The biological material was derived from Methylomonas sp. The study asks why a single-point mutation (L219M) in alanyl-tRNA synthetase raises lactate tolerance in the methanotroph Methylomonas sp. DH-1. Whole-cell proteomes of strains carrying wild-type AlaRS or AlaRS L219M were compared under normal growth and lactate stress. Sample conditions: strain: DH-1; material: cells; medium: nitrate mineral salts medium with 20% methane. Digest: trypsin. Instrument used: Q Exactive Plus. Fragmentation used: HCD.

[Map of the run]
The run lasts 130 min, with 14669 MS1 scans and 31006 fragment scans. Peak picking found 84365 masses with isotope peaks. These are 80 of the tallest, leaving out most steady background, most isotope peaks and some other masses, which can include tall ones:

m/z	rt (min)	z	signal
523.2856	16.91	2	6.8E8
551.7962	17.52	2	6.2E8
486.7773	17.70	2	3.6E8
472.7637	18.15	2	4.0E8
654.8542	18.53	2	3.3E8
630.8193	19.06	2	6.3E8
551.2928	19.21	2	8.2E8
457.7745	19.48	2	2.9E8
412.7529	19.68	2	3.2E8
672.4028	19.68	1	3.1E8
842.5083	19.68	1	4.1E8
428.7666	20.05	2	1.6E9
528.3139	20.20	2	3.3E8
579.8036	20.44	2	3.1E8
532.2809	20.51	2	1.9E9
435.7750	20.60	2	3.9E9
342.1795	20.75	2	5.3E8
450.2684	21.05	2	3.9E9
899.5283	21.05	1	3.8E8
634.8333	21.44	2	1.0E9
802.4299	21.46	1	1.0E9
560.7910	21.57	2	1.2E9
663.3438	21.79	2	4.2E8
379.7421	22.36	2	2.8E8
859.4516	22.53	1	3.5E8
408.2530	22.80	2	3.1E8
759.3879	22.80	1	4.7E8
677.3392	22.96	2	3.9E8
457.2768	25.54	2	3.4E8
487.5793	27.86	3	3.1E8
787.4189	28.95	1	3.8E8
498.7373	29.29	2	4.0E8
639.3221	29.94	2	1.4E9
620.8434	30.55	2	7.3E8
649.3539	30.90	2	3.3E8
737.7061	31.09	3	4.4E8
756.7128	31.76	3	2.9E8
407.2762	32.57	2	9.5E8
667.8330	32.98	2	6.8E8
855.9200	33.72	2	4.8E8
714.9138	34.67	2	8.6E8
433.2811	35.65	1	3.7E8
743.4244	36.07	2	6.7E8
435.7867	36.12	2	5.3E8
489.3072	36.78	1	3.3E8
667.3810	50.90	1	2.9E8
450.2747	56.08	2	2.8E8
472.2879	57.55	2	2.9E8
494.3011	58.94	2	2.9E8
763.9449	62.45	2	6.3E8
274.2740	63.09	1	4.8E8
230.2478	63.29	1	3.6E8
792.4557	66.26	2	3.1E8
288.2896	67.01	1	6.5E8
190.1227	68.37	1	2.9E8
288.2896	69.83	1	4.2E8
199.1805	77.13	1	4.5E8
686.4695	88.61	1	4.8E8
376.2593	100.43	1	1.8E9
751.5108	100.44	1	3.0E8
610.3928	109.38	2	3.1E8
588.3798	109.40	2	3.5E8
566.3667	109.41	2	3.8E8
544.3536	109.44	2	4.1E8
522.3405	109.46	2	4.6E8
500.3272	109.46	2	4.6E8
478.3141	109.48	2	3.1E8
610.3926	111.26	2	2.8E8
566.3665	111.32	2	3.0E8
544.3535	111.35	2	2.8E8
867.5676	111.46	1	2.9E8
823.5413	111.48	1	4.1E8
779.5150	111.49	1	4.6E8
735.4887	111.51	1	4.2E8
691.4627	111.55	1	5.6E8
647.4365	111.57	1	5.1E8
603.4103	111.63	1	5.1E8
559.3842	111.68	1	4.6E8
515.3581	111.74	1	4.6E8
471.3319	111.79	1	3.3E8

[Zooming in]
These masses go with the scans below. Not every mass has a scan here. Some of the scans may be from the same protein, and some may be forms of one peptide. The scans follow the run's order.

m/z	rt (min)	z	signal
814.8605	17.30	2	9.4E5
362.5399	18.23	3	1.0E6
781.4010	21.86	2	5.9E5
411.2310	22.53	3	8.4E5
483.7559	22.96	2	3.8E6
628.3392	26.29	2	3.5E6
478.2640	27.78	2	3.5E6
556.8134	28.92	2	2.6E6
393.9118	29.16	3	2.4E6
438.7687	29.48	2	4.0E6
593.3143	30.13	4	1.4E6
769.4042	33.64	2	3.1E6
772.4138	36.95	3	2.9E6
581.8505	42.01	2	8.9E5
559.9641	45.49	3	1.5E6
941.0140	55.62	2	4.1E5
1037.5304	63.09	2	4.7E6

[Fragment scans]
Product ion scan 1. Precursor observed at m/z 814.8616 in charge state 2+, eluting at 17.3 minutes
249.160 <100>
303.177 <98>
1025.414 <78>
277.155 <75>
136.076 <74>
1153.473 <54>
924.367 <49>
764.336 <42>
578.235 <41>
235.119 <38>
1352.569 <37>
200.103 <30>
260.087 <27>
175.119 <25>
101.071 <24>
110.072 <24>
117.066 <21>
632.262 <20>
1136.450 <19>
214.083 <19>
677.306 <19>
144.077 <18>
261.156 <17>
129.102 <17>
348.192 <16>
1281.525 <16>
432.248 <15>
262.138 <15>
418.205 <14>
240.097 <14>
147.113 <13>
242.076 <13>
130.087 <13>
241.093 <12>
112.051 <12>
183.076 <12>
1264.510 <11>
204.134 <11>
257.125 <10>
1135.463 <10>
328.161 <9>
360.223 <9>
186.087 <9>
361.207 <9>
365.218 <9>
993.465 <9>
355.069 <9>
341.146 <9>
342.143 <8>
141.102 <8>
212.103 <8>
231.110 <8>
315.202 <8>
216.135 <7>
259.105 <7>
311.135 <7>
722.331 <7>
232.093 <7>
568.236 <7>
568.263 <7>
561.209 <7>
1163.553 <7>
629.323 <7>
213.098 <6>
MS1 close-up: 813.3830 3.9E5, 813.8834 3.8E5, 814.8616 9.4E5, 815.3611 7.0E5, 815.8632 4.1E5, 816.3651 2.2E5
Top hit: YLAQQTC(+57.02)SVC(+57.02)DGAR, probability 0.99
Peak identities: Imm-Q (101.07); Imm-Y (136.08); y(1) (175.12); internal-AQ (200.10); a(2) (249.16); internal-QQ (257.13); b(2) (277.16); y(3) (303.18); internal-AQQ (328.16); b(3) (348.19); y(4) (418.21); y(5)-NH3 (561.21); y(10)-H2O^2+ (568.24); y(5) (578.24); y(11)-H2O^2+ (632.26); y(6) (677.31); y(7) (764.34); y(8) (924.37); y(9) (1025.41); y(10)-H2O (1135.46); y(10)-NH3 (1136.45); y(10) (1153.47); y(11)-NH3 (1264.51); y(11) (1281.53); y(12) (1352.57)

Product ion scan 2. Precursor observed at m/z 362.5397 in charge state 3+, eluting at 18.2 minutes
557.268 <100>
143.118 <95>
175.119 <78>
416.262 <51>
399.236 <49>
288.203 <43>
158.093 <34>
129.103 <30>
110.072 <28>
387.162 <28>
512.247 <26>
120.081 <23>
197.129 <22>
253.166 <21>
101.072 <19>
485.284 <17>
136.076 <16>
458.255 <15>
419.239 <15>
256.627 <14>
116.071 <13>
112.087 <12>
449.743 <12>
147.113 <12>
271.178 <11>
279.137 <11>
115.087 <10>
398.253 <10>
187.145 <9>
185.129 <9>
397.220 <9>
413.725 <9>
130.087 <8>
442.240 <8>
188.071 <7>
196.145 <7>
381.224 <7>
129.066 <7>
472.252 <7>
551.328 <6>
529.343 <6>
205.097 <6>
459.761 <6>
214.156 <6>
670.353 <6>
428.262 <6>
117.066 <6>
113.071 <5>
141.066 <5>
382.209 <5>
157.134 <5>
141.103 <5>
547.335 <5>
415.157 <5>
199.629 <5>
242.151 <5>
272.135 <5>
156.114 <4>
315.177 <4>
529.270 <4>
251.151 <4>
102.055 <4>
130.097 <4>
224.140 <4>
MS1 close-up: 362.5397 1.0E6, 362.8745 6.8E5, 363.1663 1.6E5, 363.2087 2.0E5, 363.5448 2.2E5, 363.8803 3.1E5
Top hit: (+57.02)-IRDDIQLR, probability 0.85
Peak identities: Imm-Q (101.07); Imm-R-NH3 (112.09); a(1) (143.12); y(1)-NH3 (158.09); y(1) (175.12); internal-IQ-CO (214.16); internal-IQ (242.15); y(2)-NH3 (271.18); internal-RD (272.14); b(4)^2+ (279.14); y(2) (288.20); internal-RDD (387.16); y(3)-H2O (398.25); y(3)-NH3 (399.24); y(3) (416.26); b(3) (442.24); y(7)-NH3^2+ (449.74); y(7)^2+ (458.26); a(4) (529.27); y(4) (529.34); b(4) (557.27); b(5) (670.35)

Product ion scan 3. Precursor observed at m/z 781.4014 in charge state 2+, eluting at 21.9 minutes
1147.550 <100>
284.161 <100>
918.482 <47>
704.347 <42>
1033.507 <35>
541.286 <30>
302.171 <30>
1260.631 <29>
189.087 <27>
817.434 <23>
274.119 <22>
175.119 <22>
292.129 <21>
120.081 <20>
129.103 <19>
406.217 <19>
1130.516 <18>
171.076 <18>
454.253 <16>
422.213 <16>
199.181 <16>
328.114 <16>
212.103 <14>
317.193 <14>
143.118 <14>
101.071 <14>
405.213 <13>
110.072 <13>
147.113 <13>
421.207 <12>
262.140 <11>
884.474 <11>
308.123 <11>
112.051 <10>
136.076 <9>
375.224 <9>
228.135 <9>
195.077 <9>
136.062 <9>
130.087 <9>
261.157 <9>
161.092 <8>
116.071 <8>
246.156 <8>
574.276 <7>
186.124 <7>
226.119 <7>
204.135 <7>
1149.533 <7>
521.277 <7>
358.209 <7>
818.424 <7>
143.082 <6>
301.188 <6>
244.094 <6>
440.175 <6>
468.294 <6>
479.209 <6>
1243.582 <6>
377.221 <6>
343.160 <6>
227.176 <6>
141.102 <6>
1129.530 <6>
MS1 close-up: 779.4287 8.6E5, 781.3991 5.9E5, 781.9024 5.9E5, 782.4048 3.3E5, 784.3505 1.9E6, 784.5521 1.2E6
Top hit: STLINDTLYSHAAR, probability 0.99
Peak identities: Imm-H (110.07); Imm-Y (136.08); internal-AA (143.08); a(2) (161.09); b(2)-H2O (171.08); y(1) (175.12); b(2) (189.09); internal-LI-CO (199.18); internal-LI (227.18); internal-IN (228.14); y(2) (246.16); b(3)-H2O (284.16); b(3) (302.17); y(3) (317.19); internal-IND (343.16); y(4) (454.25); y(5) (541.29); y(10)^2+ (574.28); y(6) (704.35); y(7) (817.43); y(8) (918.48); y(9) (1033.51); y(10)-H2O (1129.53); y(10)-NH3 (1130.52); y(10) (1147.55); y(11) (1260.63)

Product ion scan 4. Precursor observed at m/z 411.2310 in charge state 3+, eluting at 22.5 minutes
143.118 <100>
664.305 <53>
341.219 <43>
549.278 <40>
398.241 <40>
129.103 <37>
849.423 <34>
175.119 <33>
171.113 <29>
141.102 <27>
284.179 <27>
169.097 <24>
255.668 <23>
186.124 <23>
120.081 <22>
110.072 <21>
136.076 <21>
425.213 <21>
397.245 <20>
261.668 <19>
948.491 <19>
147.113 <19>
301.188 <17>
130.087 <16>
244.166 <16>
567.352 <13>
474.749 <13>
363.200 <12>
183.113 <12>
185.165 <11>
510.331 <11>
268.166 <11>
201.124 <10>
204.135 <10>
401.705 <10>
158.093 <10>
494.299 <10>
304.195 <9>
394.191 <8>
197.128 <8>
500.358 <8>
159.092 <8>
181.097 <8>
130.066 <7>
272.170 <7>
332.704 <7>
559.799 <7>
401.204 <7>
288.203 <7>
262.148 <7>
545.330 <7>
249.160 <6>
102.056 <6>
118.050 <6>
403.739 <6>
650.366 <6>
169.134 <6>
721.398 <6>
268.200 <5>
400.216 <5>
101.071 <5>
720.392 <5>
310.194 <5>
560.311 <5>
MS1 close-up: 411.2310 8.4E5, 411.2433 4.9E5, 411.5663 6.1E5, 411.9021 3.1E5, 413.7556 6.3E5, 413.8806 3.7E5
Top hit: LGIVK(+57.02)DWTSR, probability 0.90
Peak identities: a(2) (143.12); y(1)-NH3 (158.09); Imm-W (159.09); b(2) (171.11); y(1) (175.12); y(2) (262.15); y(3) (363.20); y(6)^2+ (425.21); y(7)^2+ (474.75); y(4) (549.28); y(9)^2+ (559.80); y(5) (664.31); y(6) (849.42); y(7) (948.49)

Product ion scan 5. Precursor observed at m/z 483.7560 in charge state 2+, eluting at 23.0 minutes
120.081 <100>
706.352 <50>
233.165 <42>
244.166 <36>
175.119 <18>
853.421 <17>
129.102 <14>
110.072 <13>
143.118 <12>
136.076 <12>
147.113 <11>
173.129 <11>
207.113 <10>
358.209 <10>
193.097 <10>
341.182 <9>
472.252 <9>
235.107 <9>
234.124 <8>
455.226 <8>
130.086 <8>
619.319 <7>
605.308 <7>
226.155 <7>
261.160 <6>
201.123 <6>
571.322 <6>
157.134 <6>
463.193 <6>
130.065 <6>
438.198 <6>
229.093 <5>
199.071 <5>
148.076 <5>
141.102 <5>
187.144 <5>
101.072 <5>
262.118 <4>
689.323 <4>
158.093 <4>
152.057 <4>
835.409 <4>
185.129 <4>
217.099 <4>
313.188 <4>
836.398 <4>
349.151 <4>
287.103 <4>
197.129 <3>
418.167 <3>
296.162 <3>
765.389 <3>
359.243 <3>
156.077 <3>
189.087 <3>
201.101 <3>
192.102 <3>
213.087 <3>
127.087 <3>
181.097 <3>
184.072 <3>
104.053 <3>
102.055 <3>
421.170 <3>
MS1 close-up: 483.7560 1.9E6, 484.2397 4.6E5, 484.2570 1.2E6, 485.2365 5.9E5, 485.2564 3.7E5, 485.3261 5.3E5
Top hit: IFSFNNPK, probability 0.99
Peak identities: Imm-F (120.08); y(1)-H2O (129.10); y(1)-NH3 (130.09); y(1) (147.11); internal-FS-CO (207.11); internal-FS-H2O (217.10); y(2)-H2O (226.16); internal-NN (229.09); a(2) (233.17); internal-FN-CO (234.12); internal-FS (235.11); y(2) (244.17); b(2) (261.16); internal-FN (262.12); y(3)-NH3 (341.18); internal-SFN (349.15); y(3) (358.21); y(4)-NH3 (455.23); internal-SFNN (463.19); y(4) (472.25); y(5) (619.32); y(6)-NH3 (689.32); y(6) (706.35); y(7)-H2O (835.41); y(7)-NH3 (836.40); y(7) (853.42)

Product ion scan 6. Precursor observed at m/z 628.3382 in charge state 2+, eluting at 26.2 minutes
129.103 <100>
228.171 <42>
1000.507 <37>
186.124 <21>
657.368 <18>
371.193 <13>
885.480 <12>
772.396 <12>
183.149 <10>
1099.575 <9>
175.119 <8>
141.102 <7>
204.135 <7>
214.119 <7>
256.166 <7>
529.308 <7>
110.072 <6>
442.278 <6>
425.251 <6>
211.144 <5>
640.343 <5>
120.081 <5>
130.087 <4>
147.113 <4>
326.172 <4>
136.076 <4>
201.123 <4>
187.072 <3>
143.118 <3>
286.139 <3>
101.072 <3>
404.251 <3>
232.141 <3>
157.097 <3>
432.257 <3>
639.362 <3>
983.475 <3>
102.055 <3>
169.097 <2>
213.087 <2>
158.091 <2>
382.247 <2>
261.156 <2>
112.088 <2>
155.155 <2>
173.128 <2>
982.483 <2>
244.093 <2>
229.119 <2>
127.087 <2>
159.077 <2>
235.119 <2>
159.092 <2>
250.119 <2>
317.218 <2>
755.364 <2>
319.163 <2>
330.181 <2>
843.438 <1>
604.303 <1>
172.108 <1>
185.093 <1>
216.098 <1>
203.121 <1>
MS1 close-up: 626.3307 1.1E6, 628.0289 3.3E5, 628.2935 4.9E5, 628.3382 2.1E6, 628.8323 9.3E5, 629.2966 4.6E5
Top hit: (+57.02)-VVDIDQSPIGR, probability 0.85
Peak identities: Imm-Q (101.07); Imm-R-NH3 (112.09); a(1) (129.10); b(1) (157.10); y(1)-NH3 (158.09); y(1) (175.12); internal-PI-CO (183.15); internal-SP (185.09); internal-DI-CO (201.12); internal-PI (211.14); internal-QS (216.10); a(2) (228.17); internal-DI (229.12); y(2) (232.14); internal-DQ (244.09); b(2) (256.17); b(3) (371.19); y(4)-NH3 (425.25); y(4) (442.28); y(5) (529.31); y(6)-H2O (639.36); y(6)-NH3 (640.34); y(6) (657.37); y(7)-NH3 (755.36); y(7) (772.40); y(8) (885.48); y(9)-NH3 (983.48); y(9) (1000.51); y(10) (1099.58)

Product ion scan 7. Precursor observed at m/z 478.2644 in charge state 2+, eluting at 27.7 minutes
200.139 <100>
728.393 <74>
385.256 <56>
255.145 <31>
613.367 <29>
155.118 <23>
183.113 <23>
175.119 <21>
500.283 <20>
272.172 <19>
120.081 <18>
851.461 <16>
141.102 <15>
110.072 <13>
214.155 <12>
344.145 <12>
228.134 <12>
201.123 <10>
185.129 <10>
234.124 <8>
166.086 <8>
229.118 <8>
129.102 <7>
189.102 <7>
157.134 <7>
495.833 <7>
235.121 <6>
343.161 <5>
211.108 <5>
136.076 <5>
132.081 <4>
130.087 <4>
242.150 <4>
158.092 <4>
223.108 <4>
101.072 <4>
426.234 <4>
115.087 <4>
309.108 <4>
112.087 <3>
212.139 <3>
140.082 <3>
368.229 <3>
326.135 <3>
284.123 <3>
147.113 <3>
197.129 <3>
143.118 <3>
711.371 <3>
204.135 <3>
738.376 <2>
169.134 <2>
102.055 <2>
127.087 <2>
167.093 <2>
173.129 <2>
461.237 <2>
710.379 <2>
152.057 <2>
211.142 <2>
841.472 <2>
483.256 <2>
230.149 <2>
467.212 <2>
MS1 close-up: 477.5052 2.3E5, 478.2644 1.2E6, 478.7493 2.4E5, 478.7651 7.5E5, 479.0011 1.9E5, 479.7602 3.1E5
Top hit: NIDIDLPR, probability 0.75; or NIDLDLPR, probability 0.20
Peak identities (top candidate): Imm-R-NH3 (112.09); y(1)-NH3 (158.09); y(1) (175.12); a(2) (200.14); internal-ID-CO (201.12); b(2)-NH3 (211.11); internal-LP (211.14); b(2) (228.13); internal-ID (229.12); y(2)-NH3 (255.15); y(2) (272.17); b(3)-NH3 (326.14); b(3) (343.16); internal-DID (344.15); y(3)-NH3 (368.23); y(3) (385.26); y(4)-NH3 (483.26); y(4) (500.28); y(5) (613.37); y(6)-H2O (710.38); y(6)-NH3 (711.37); y(6) (728.39); y(7) (841.47)

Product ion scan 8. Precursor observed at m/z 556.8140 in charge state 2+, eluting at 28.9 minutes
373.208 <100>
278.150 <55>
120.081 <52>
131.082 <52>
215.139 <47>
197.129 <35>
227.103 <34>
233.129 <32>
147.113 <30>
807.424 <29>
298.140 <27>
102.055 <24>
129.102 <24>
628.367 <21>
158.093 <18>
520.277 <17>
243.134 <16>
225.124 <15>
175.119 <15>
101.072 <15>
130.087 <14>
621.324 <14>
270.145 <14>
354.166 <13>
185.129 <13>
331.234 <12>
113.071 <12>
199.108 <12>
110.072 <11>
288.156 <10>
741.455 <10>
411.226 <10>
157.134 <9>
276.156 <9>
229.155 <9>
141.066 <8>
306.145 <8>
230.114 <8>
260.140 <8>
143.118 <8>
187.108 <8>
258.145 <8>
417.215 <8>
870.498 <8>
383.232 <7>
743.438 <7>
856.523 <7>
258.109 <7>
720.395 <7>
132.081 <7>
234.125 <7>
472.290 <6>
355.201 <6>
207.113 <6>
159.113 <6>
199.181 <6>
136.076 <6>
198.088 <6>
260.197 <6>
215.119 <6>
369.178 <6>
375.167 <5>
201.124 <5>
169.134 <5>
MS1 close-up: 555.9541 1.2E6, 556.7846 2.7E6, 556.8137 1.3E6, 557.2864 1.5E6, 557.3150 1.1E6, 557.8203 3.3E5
Top hit: ELELAPEALK, probability 0.90
Peak identities: a(1) (102.06); y(1)-H2O (129.10); y(1)-NH3 (130.09); y(1) (147.11); a(2) (215.14); b(2)-H2O (225.12); b(2) (243.13); y(2) (260.20); internal-APE (298.14); y(3) (331.23); b(3)-H2O (354.17); internal-APEA (369.18); internal-ELAP (411.23); y(6) (628.37); y(7) (741.46); y(8) (870.50)

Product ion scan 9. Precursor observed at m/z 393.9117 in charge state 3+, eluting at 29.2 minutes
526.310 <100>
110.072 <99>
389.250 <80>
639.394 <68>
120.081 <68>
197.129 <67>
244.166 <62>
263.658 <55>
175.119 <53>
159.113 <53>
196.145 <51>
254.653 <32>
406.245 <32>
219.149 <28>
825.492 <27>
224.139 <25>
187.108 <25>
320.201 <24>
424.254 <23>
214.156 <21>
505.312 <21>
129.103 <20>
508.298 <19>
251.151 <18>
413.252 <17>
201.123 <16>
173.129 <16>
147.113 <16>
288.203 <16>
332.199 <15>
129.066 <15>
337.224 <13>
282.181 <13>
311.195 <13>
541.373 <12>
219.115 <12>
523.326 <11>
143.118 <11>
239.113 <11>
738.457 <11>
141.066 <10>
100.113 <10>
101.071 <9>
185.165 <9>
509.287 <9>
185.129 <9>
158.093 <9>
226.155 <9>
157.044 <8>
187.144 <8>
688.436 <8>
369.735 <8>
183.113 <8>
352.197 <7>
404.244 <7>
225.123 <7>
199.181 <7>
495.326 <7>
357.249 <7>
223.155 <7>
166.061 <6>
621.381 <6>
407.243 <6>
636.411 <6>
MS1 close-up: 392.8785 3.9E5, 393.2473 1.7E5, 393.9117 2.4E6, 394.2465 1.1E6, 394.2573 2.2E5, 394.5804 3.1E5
Top hit: QLLSVLHTLR, probability 0.99
Peak identities: a(1) (101.07); Imm-H (110.07); y(1)-NH3 (158.09); internal-SV-CO (159.11); internal-LS-CO (173.13); y(1) (175.12); internal-LS-H2O (183.11); internal-SV (187.11); internal-LS (201.12); a(2) (214.16); internal-LH-CO (223.16); b(2)-H2O (224.14); b(2)-NH3 (225.12); internal-HT (239.11); internal-LH (251.15); y(4)-H2O^2+ (254.65); y(4)^2+ (263.66); y(2) (288.20); y(5)-H2O^2+ (311.20); y(5)^2+ (320.20); b(3)-H2O (337.22); internal-LHT (352.20); y(6)^2+ (369.74); y(3) (389.25); y(7)-H2O^2+ (404.24); y(7)^2+ (413.25); b(4)-H2O (424.25); y(4)-H2O (508.30); y(4)-NH3 (509.29); b(5)-H2O (523.33); y(4) (526.31); y(5)-H2O (621.38); b(6)-H2O (636.41); y(5) (639.39); y(6) (738.46); y(7) (825.49)

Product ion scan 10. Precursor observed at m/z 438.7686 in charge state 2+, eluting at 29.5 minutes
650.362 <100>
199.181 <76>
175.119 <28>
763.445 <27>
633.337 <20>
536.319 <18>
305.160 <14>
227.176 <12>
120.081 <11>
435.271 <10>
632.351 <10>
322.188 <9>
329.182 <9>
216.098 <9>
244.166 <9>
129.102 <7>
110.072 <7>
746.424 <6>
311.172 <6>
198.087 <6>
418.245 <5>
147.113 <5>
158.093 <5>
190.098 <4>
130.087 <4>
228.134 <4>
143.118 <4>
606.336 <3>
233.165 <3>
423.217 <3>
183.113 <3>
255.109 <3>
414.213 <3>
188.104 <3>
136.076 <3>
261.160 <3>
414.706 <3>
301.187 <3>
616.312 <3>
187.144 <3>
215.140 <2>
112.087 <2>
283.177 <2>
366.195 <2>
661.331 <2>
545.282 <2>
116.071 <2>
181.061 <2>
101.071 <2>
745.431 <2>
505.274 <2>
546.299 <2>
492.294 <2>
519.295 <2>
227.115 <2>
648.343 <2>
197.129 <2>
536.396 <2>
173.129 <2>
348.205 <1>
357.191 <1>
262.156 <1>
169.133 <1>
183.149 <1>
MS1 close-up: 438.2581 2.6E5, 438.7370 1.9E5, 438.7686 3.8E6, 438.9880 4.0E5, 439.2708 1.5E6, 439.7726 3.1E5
Top hit: LLNTLFR, probability 0.99
Peak identities: Imm-R-NH3 (112.09); Imm-F (120.08); y(1)-NH3 (158.09); y(1) (175.12); internal-TL-CO (187.14); internal-NT-CO (188.10); internal-TL-H2O (197.13); internal-NT-H2O (198.09); a(2) (199.18); internal-TL (215.14); internal-NT (216.10); b(2) (227.18); internal-LN (228.13); internal-LF-CO (233.17); internal-LF (261.16); y(2)-NH3 (305.16); internal-LNT-H2O (311.17); y(2) (322.19); internal-LNT (329.18); y(3)-NH3 (418.25); y(3) (435.27); y(4)-NH3 (519.30); y(4) (536.32); y(5)-H2O (632.35); y(5)-NH3 (633.34); y(5) (650.36); y(6)-H2O (745.43); y(6)-NH3 (746.42); y(6) (763.45)

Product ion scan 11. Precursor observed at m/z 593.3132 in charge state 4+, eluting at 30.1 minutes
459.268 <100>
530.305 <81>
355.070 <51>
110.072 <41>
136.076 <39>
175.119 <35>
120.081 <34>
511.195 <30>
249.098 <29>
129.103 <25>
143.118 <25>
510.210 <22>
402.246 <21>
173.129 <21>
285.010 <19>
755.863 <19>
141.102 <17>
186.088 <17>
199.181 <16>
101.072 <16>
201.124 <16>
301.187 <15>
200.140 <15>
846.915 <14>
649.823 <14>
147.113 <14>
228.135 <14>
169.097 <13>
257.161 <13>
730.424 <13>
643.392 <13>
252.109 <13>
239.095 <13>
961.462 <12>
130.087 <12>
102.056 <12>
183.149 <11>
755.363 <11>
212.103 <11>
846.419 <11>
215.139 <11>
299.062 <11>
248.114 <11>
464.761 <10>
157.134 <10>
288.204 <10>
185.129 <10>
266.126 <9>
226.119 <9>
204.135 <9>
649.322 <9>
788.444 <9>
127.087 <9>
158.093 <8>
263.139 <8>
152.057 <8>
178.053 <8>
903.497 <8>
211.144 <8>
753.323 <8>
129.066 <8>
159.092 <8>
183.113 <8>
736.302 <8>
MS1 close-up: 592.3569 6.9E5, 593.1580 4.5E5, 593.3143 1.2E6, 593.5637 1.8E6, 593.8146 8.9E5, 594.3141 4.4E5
Top hit: QHFDPQLVVHNPDISLAGGAVR, probability 0.90
Peak identities: a(1) (101.07); Imm-H (110.07); Imm-F (120.08); internal-AG (129.07); internal-LA-CO (157.13); y(1)-NH3 (158.09); internal-IS-CO (173.13); y(1) (175.12); internal-IS-H2O (183.11); internal-LA (185.13); internal-AGG (186.09); internal-IS (201.12); internal-NP (212.10); internal-PQ (226.12); internal-GAV (228.14); b(2)-H2O (248.11); b(2)-NH3 (249.10); internal-HN (252.11); y(2)-NH3 (257.16); b(2) (266.13); y(4) (402.25); y(5) (459.27); b(4)-H2O (510.21); b(4)-NH3 (511.20); y(6) (530.31); y(7) (643.39); b(11)-H2O^2+ (649.32); b(11)-NH3^2+ (649.82); y(8) (730.42); b(6)-NH3 (736.30); b(13)-H2O^2+ (755.36); b(13)-NH3^2+ (755.86)

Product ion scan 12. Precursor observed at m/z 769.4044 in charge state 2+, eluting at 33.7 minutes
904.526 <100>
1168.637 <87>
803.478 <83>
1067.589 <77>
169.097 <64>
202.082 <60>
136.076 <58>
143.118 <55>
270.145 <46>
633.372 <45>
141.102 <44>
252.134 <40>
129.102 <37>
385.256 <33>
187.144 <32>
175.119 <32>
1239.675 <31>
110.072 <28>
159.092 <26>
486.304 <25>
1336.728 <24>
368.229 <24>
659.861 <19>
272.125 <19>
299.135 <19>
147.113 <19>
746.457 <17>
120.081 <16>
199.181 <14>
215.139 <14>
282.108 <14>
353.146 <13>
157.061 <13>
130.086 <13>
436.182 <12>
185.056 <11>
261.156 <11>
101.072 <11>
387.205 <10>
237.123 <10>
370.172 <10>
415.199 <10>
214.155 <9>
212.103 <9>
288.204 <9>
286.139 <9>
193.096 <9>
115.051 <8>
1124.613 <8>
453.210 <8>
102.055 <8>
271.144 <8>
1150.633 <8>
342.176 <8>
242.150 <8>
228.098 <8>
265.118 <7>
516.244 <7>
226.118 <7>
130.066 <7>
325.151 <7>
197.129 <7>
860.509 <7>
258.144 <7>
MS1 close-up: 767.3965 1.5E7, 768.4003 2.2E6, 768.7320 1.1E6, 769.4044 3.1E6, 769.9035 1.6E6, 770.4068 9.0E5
Top hit: SNPATYTGIFTPIR, probability 0.99
Peak identities: Imm-F (120.08); Imm-Y (136.08); internal-PA-CO (141.10); internal-PA (169.10); y(1) (175.12); b(2)-NH3 (185.06); b(2) (202.08); internal-NP (212.10); internal-TY-CO (237.12); internal-PAT-H2O (252.13); internal-TY (265.12); internal-PAT (270.15); a(3) (271.14); b(3)-NH3 (282.11); y(2) (288.20); b(3) (299.14); a(4) (342.18); b(4)-NH3 (353.15); y(3)-NH3 (368.23); b(4) (370.17); y(3) (385.26); b(5)-H2O (453.21); y(4) (486.30); y(5) (633.37); y(12)-H2O^2+ (659.86); y(6) (746.46); y(7) (803.48); y(8) (904.53); y(9) (1067.59); y(10)-H2O (1150.63); y(10) (1168.64); y(11) (1239.68); y(12) (1336.73)

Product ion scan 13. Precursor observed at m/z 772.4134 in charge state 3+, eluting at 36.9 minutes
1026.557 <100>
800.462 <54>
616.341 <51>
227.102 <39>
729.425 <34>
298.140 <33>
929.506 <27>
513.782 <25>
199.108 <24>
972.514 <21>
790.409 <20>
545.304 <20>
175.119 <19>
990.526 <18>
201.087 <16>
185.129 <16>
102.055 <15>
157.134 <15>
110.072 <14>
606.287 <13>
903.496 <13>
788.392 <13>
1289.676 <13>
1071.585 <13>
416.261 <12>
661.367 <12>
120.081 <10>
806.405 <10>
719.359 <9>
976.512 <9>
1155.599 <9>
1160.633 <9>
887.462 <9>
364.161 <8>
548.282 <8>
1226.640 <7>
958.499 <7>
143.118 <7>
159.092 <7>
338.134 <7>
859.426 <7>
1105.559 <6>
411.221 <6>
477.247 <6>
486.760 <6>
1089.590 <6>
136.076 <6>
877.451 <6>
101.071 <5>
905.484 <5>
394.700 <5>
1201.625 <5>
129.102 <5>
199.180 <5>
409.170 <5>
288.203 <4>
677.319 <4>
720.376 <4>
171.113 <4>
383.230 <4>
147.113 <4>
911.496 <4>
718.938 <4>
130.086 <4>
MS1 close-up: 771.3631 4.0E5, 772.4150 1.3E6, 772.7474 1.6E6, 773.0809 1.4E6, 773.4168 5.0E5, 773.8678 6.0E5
Top hit: IAPEHLELSVAEPEALAEQIR, probability 0.99
Peak identities: Imm-Q (101.07); Imm-E (102.06); Imm-H (110.07); internal-VA-CO (143.12); a(2) (157.13); internal-VA (171.11); y(1) (175.12); b(2) (185.13); internal-PE-CO (199.11); internal-AE (201.09); internal-PE (227.10); y(2) (288.20); internal-APE (298.14); internal-PEH (364.16); a(4) (383.23); b(4) (411.22); y(3) (416.26); internal-PEHL (477.25); b(9)-H2O^2+ (486.76); y(9)^2+ (513.78); y(4) (545.30); b(5) (548.28); internal-PEHLE (606.29); y(5) (616.34); b(6) (661.37); y(6) (729.43); b(7) (790.41); y(7) (800.46); b(8) (903.50); y(8)-H2O (911.50); y(8) (929.51); b(9)-H2O (972.51); b(9) (990.53); y(9) (1026.56); b(10)-H2O (1071.59); b(10) (1089.59); y(10) (1155.60); b(11) (1160.63); y(11) (1226.64); b(12) (1289.68)

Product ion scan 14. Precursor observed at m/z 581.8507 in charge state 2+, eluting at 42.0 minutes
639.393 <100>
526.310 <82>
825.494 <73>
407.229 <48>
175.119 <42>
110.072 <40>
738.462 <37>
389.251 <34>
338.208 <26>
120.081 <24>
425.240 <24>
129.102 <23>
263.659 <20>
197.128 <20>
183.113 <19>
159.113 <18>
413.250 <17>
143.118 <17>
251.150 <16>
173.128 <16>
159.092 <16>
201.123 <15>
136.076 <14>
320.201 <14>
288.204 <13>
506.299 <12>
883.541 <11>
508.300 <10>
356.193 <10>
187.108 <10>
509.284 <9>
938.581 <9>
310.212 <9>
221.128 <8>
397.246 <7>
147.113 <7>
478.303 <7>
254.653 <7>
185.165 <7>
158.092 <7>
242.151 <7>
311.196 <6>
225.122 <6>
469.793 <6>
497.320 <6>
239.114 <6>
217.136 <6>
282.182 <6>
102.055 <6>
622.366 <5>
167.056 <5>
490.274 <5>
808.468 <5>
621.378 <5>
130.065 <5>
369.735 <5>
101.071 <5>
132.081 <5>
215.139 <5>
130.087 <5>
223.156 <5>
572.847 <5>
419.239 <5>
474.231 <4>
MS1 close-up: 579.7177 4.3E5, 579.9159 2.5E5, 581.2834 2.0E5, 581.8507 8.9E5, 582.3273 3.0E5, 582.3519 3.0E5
Compared with scan 9, this peptide measures about 17.03 Da lighter. Shared peaks include scan 9's y(3), y(4), y(5), y(5)^2+, y(6), y(6)^2+, y(7) and y(7)^2+.
Top hit: (-17.03)-QLLSVLHTLR, probability 0.99
Peak identities: Imm-Q (101.07); Imm-H (110.07); y(1)-NH3 (158.09); internal-SV-CO (159.11); internal-LS-CO (173.13); y(1) (175.12); internal-LS-H2O (183.11); internal-SV (187.11); a(2) (197.13); internal-LS (201.12); internal-TL (215.14); internal-LH-CO (223.16); b(2) (225.12); internal-HT (239.11); internal-LH (251.15); y(2) (288.20); a(3) (310.21); y(5)-H2O^2+ (311.20); y(5)^2+ (320.20); b(3) (338.21); y(6)^2+ (369.74); y(3) (389.25); a(4) (397.25); b(4)-H2O (407.23); y(7)^2+ (413.25); b(4) (425.24); y(8)^2+ (469.79); b(5)-H2O (506.30); y(4)-H2O (508.30); y(4)-NH3 (509.28); y(4) (526.31); prec-H2O^2+ (572.85); y(5)-H2O (621.38); y(5)-NH3 (622.37); y(5) (639.39); y(6) (738.46); y(7)-NH3 (808.47); y(7) (825.49); y(8) (938.58)

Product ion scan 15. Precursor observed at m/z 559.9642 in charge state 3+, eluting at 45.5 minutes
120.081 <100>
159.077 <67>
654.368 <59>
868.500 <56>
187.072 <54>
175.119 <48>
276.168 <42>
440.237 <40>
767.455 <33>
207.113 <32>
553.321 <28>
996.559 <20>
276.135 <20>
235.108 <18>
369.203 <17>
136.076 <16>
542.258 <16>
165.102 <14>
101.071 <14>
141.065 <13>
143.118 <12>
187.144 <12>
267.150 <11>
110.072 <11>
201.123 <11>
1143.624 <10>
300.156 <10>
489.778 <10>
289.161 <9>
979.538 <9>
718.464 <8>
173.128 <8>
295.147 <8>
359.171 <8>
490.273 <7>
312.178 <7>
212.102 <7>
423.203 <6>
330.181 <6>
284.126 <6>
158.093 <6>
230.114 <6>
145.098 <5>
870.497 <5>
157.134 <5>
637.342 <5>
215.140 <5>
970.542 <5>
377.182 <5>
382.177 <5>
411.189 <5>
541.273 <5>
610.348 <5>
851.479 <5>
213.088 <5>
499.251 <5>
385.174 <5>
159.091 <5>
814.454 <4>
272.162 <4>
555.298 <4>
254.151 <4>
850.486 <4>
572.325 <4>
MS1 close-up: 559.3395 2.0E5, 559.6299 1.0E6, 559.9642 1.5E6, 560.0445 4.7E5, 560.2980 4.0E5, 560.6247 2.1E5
Top hit: DALSFFQTLTIAGHR via the M+1 peak, probability 0.99
Peak identities: Imm-Q (101.07); Imm-H (110.07); Imm-F (120.08); y(1)-NH3 (158.09); a(2) (159.08); internal-LS-CO (173.13); y(1) (175.12); b(2) (187.07); internal-TL-CO (187.14); internal-LS (201.12); internal-SF-CO (207.11); internal-QT-H2O (212.10); internal-TL (215.14); internal-QT (230.11); internal-SF (235.11); internal-FF-CO (267.15); a(3) (272.16); internal-FQ (276.14); internal-FF (295.15); b(3) (300.16); y(2) (312.18); internal-FQT-H2O (359.17); y(3) (369.20); internal-FQT (377.18); internal-SFF (382.18); internal-FFQ (423.20); y(4) (440.24); y(9)-H2O^2+ (489.78); y(9)-NH3^2+ (490.27); y(5) (553.32); y(6)-NH3 (637.34); y(6) (654.37); y(7) (767.46); y(8)-H2O (850.49); y(8)-NH3 (851.48); y(8) (868.50); y(9)-NH3 (979.54); y(9) (996.56); y(10) (1143.62)

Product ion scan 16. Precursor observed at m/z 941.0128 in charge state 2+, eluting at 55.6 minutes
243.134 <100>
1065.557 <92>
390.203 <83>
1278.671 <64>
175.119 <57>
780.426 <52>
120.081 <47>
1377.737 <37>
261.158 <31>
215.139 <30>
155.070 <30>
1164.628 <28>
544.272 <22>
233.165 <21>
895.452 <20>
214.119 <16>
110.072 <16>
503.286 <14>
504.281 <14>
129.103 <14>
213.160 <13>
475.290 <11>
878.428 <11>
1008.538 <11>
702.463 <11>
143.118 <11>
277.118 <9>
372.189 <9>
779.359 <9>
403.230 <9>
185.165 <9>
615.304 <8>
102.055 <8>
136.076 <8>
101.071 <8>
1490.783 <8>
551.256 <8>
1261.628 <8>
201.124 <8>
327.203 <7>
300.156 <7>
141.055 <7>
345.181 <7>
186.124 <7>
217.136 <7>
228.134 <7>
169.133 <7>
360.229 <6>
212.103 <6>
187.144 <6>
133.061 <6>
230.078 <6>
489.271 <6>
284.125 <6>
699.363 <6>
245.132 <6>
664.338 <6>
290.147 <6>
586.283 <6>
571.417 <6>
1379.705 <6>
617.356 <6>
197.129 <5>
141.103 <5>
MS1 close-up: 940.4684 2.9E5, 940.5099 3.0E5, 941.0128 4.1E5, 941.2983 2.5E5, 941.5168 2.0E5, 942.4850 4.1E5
Top hit: LEFLVNVGLDYLTLDR via the M+1 peak, probability 0.99
Peak identities: Imm-E (102.06); Imm-F (120.08); Imm-Y (136.08); y(1) (175.12); internal-LV-CO (185.17); internal-VN-CO (186.12); internal-LV (213.16); internal-VN (214.12); a(2) (215.14); internal-FL-CO (233.17); b(2) (243.13); internal-FL (261.16); internal-EF (277.12); y(2) (290.15); internal-LVN (327.20); internal-FLV (360.23); b(3)-H2O (372.19); b(3) (390.20); y(3) (403.23); a(4) (475.29); internal-EFLV (489.27); b(4) (503.29); y(4) (504.28); y(5) (617.36); y(6) (780.43); y(7)-NH3 (878.43); y(7) (895.45); y(8) (1008.54); y(9) (1065.56); y(10) (1164.63); y(11) (1278.67); y(12) (1377.74)

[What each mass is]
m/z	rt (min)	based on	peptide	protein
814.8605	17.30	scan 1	YLAQQTC(+57.02)SVC(+57.02)DGAR	uvrA
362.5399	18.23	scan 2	(+57.02)-IRDDIQLR	uvrA
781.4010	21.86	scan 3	STLINDTLYSHAAR	uvrA
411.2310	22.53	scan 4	LGIVK(+57.02)DWTSR	rpsC
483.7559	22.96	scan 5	IFSFNNPK	uvrA
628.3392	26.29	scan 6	(+57.02)-VVDIDQSPIGR	uvrA
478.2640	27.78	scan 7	NIDIDLPR (I or L uncertain)	uvrA
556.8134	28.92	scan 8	ELELAPEALK	hisD
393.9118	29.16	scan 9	QLLSVLHTLR	uvrA
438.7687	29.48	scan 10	LLNTLFR	uvrA
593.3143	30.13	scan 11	QHFDPQLVVHNPDISLAGGAVR	uvrA
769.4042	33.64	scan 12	SNPATYTGIFTPIR	uvrA
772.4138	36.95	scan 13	IAPEHLELSVAEPEALAEQIR	hisD
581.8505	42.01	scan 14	(-17.03)-QLLSVLHTLR	uvrA
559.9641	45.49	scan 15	DALSFFQTLTIAGHR via the M+1 peak	uvrA
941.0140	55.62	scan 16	LEFLVNVGLDYLTLDR via the M+1 peak	uvrA
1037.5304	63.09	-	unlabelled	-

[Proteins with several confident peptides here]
- Scans 1, 2, 3, 5, 6, 7, 9, 10, 11, 12, 14, 15 and 16: 12 peptides of UvrABC system protein A (uvrA, A0A291IHA4, Methylomonas koyamae). These scans cover residues 16-23, 209-216, 265-272, 285-306, 398-411, 436-450, 465-480, 525-531, 645-658, 682-692, 696-709 and 867-876 of its 938 residues.
- Scans 8 and 13: 2 peptides of Histidinol dehydrogenase (hisD, A0A177MWP5, Methylomonas koyamae). These scans cover residues 70-79 and 329-349 of its 433 residues.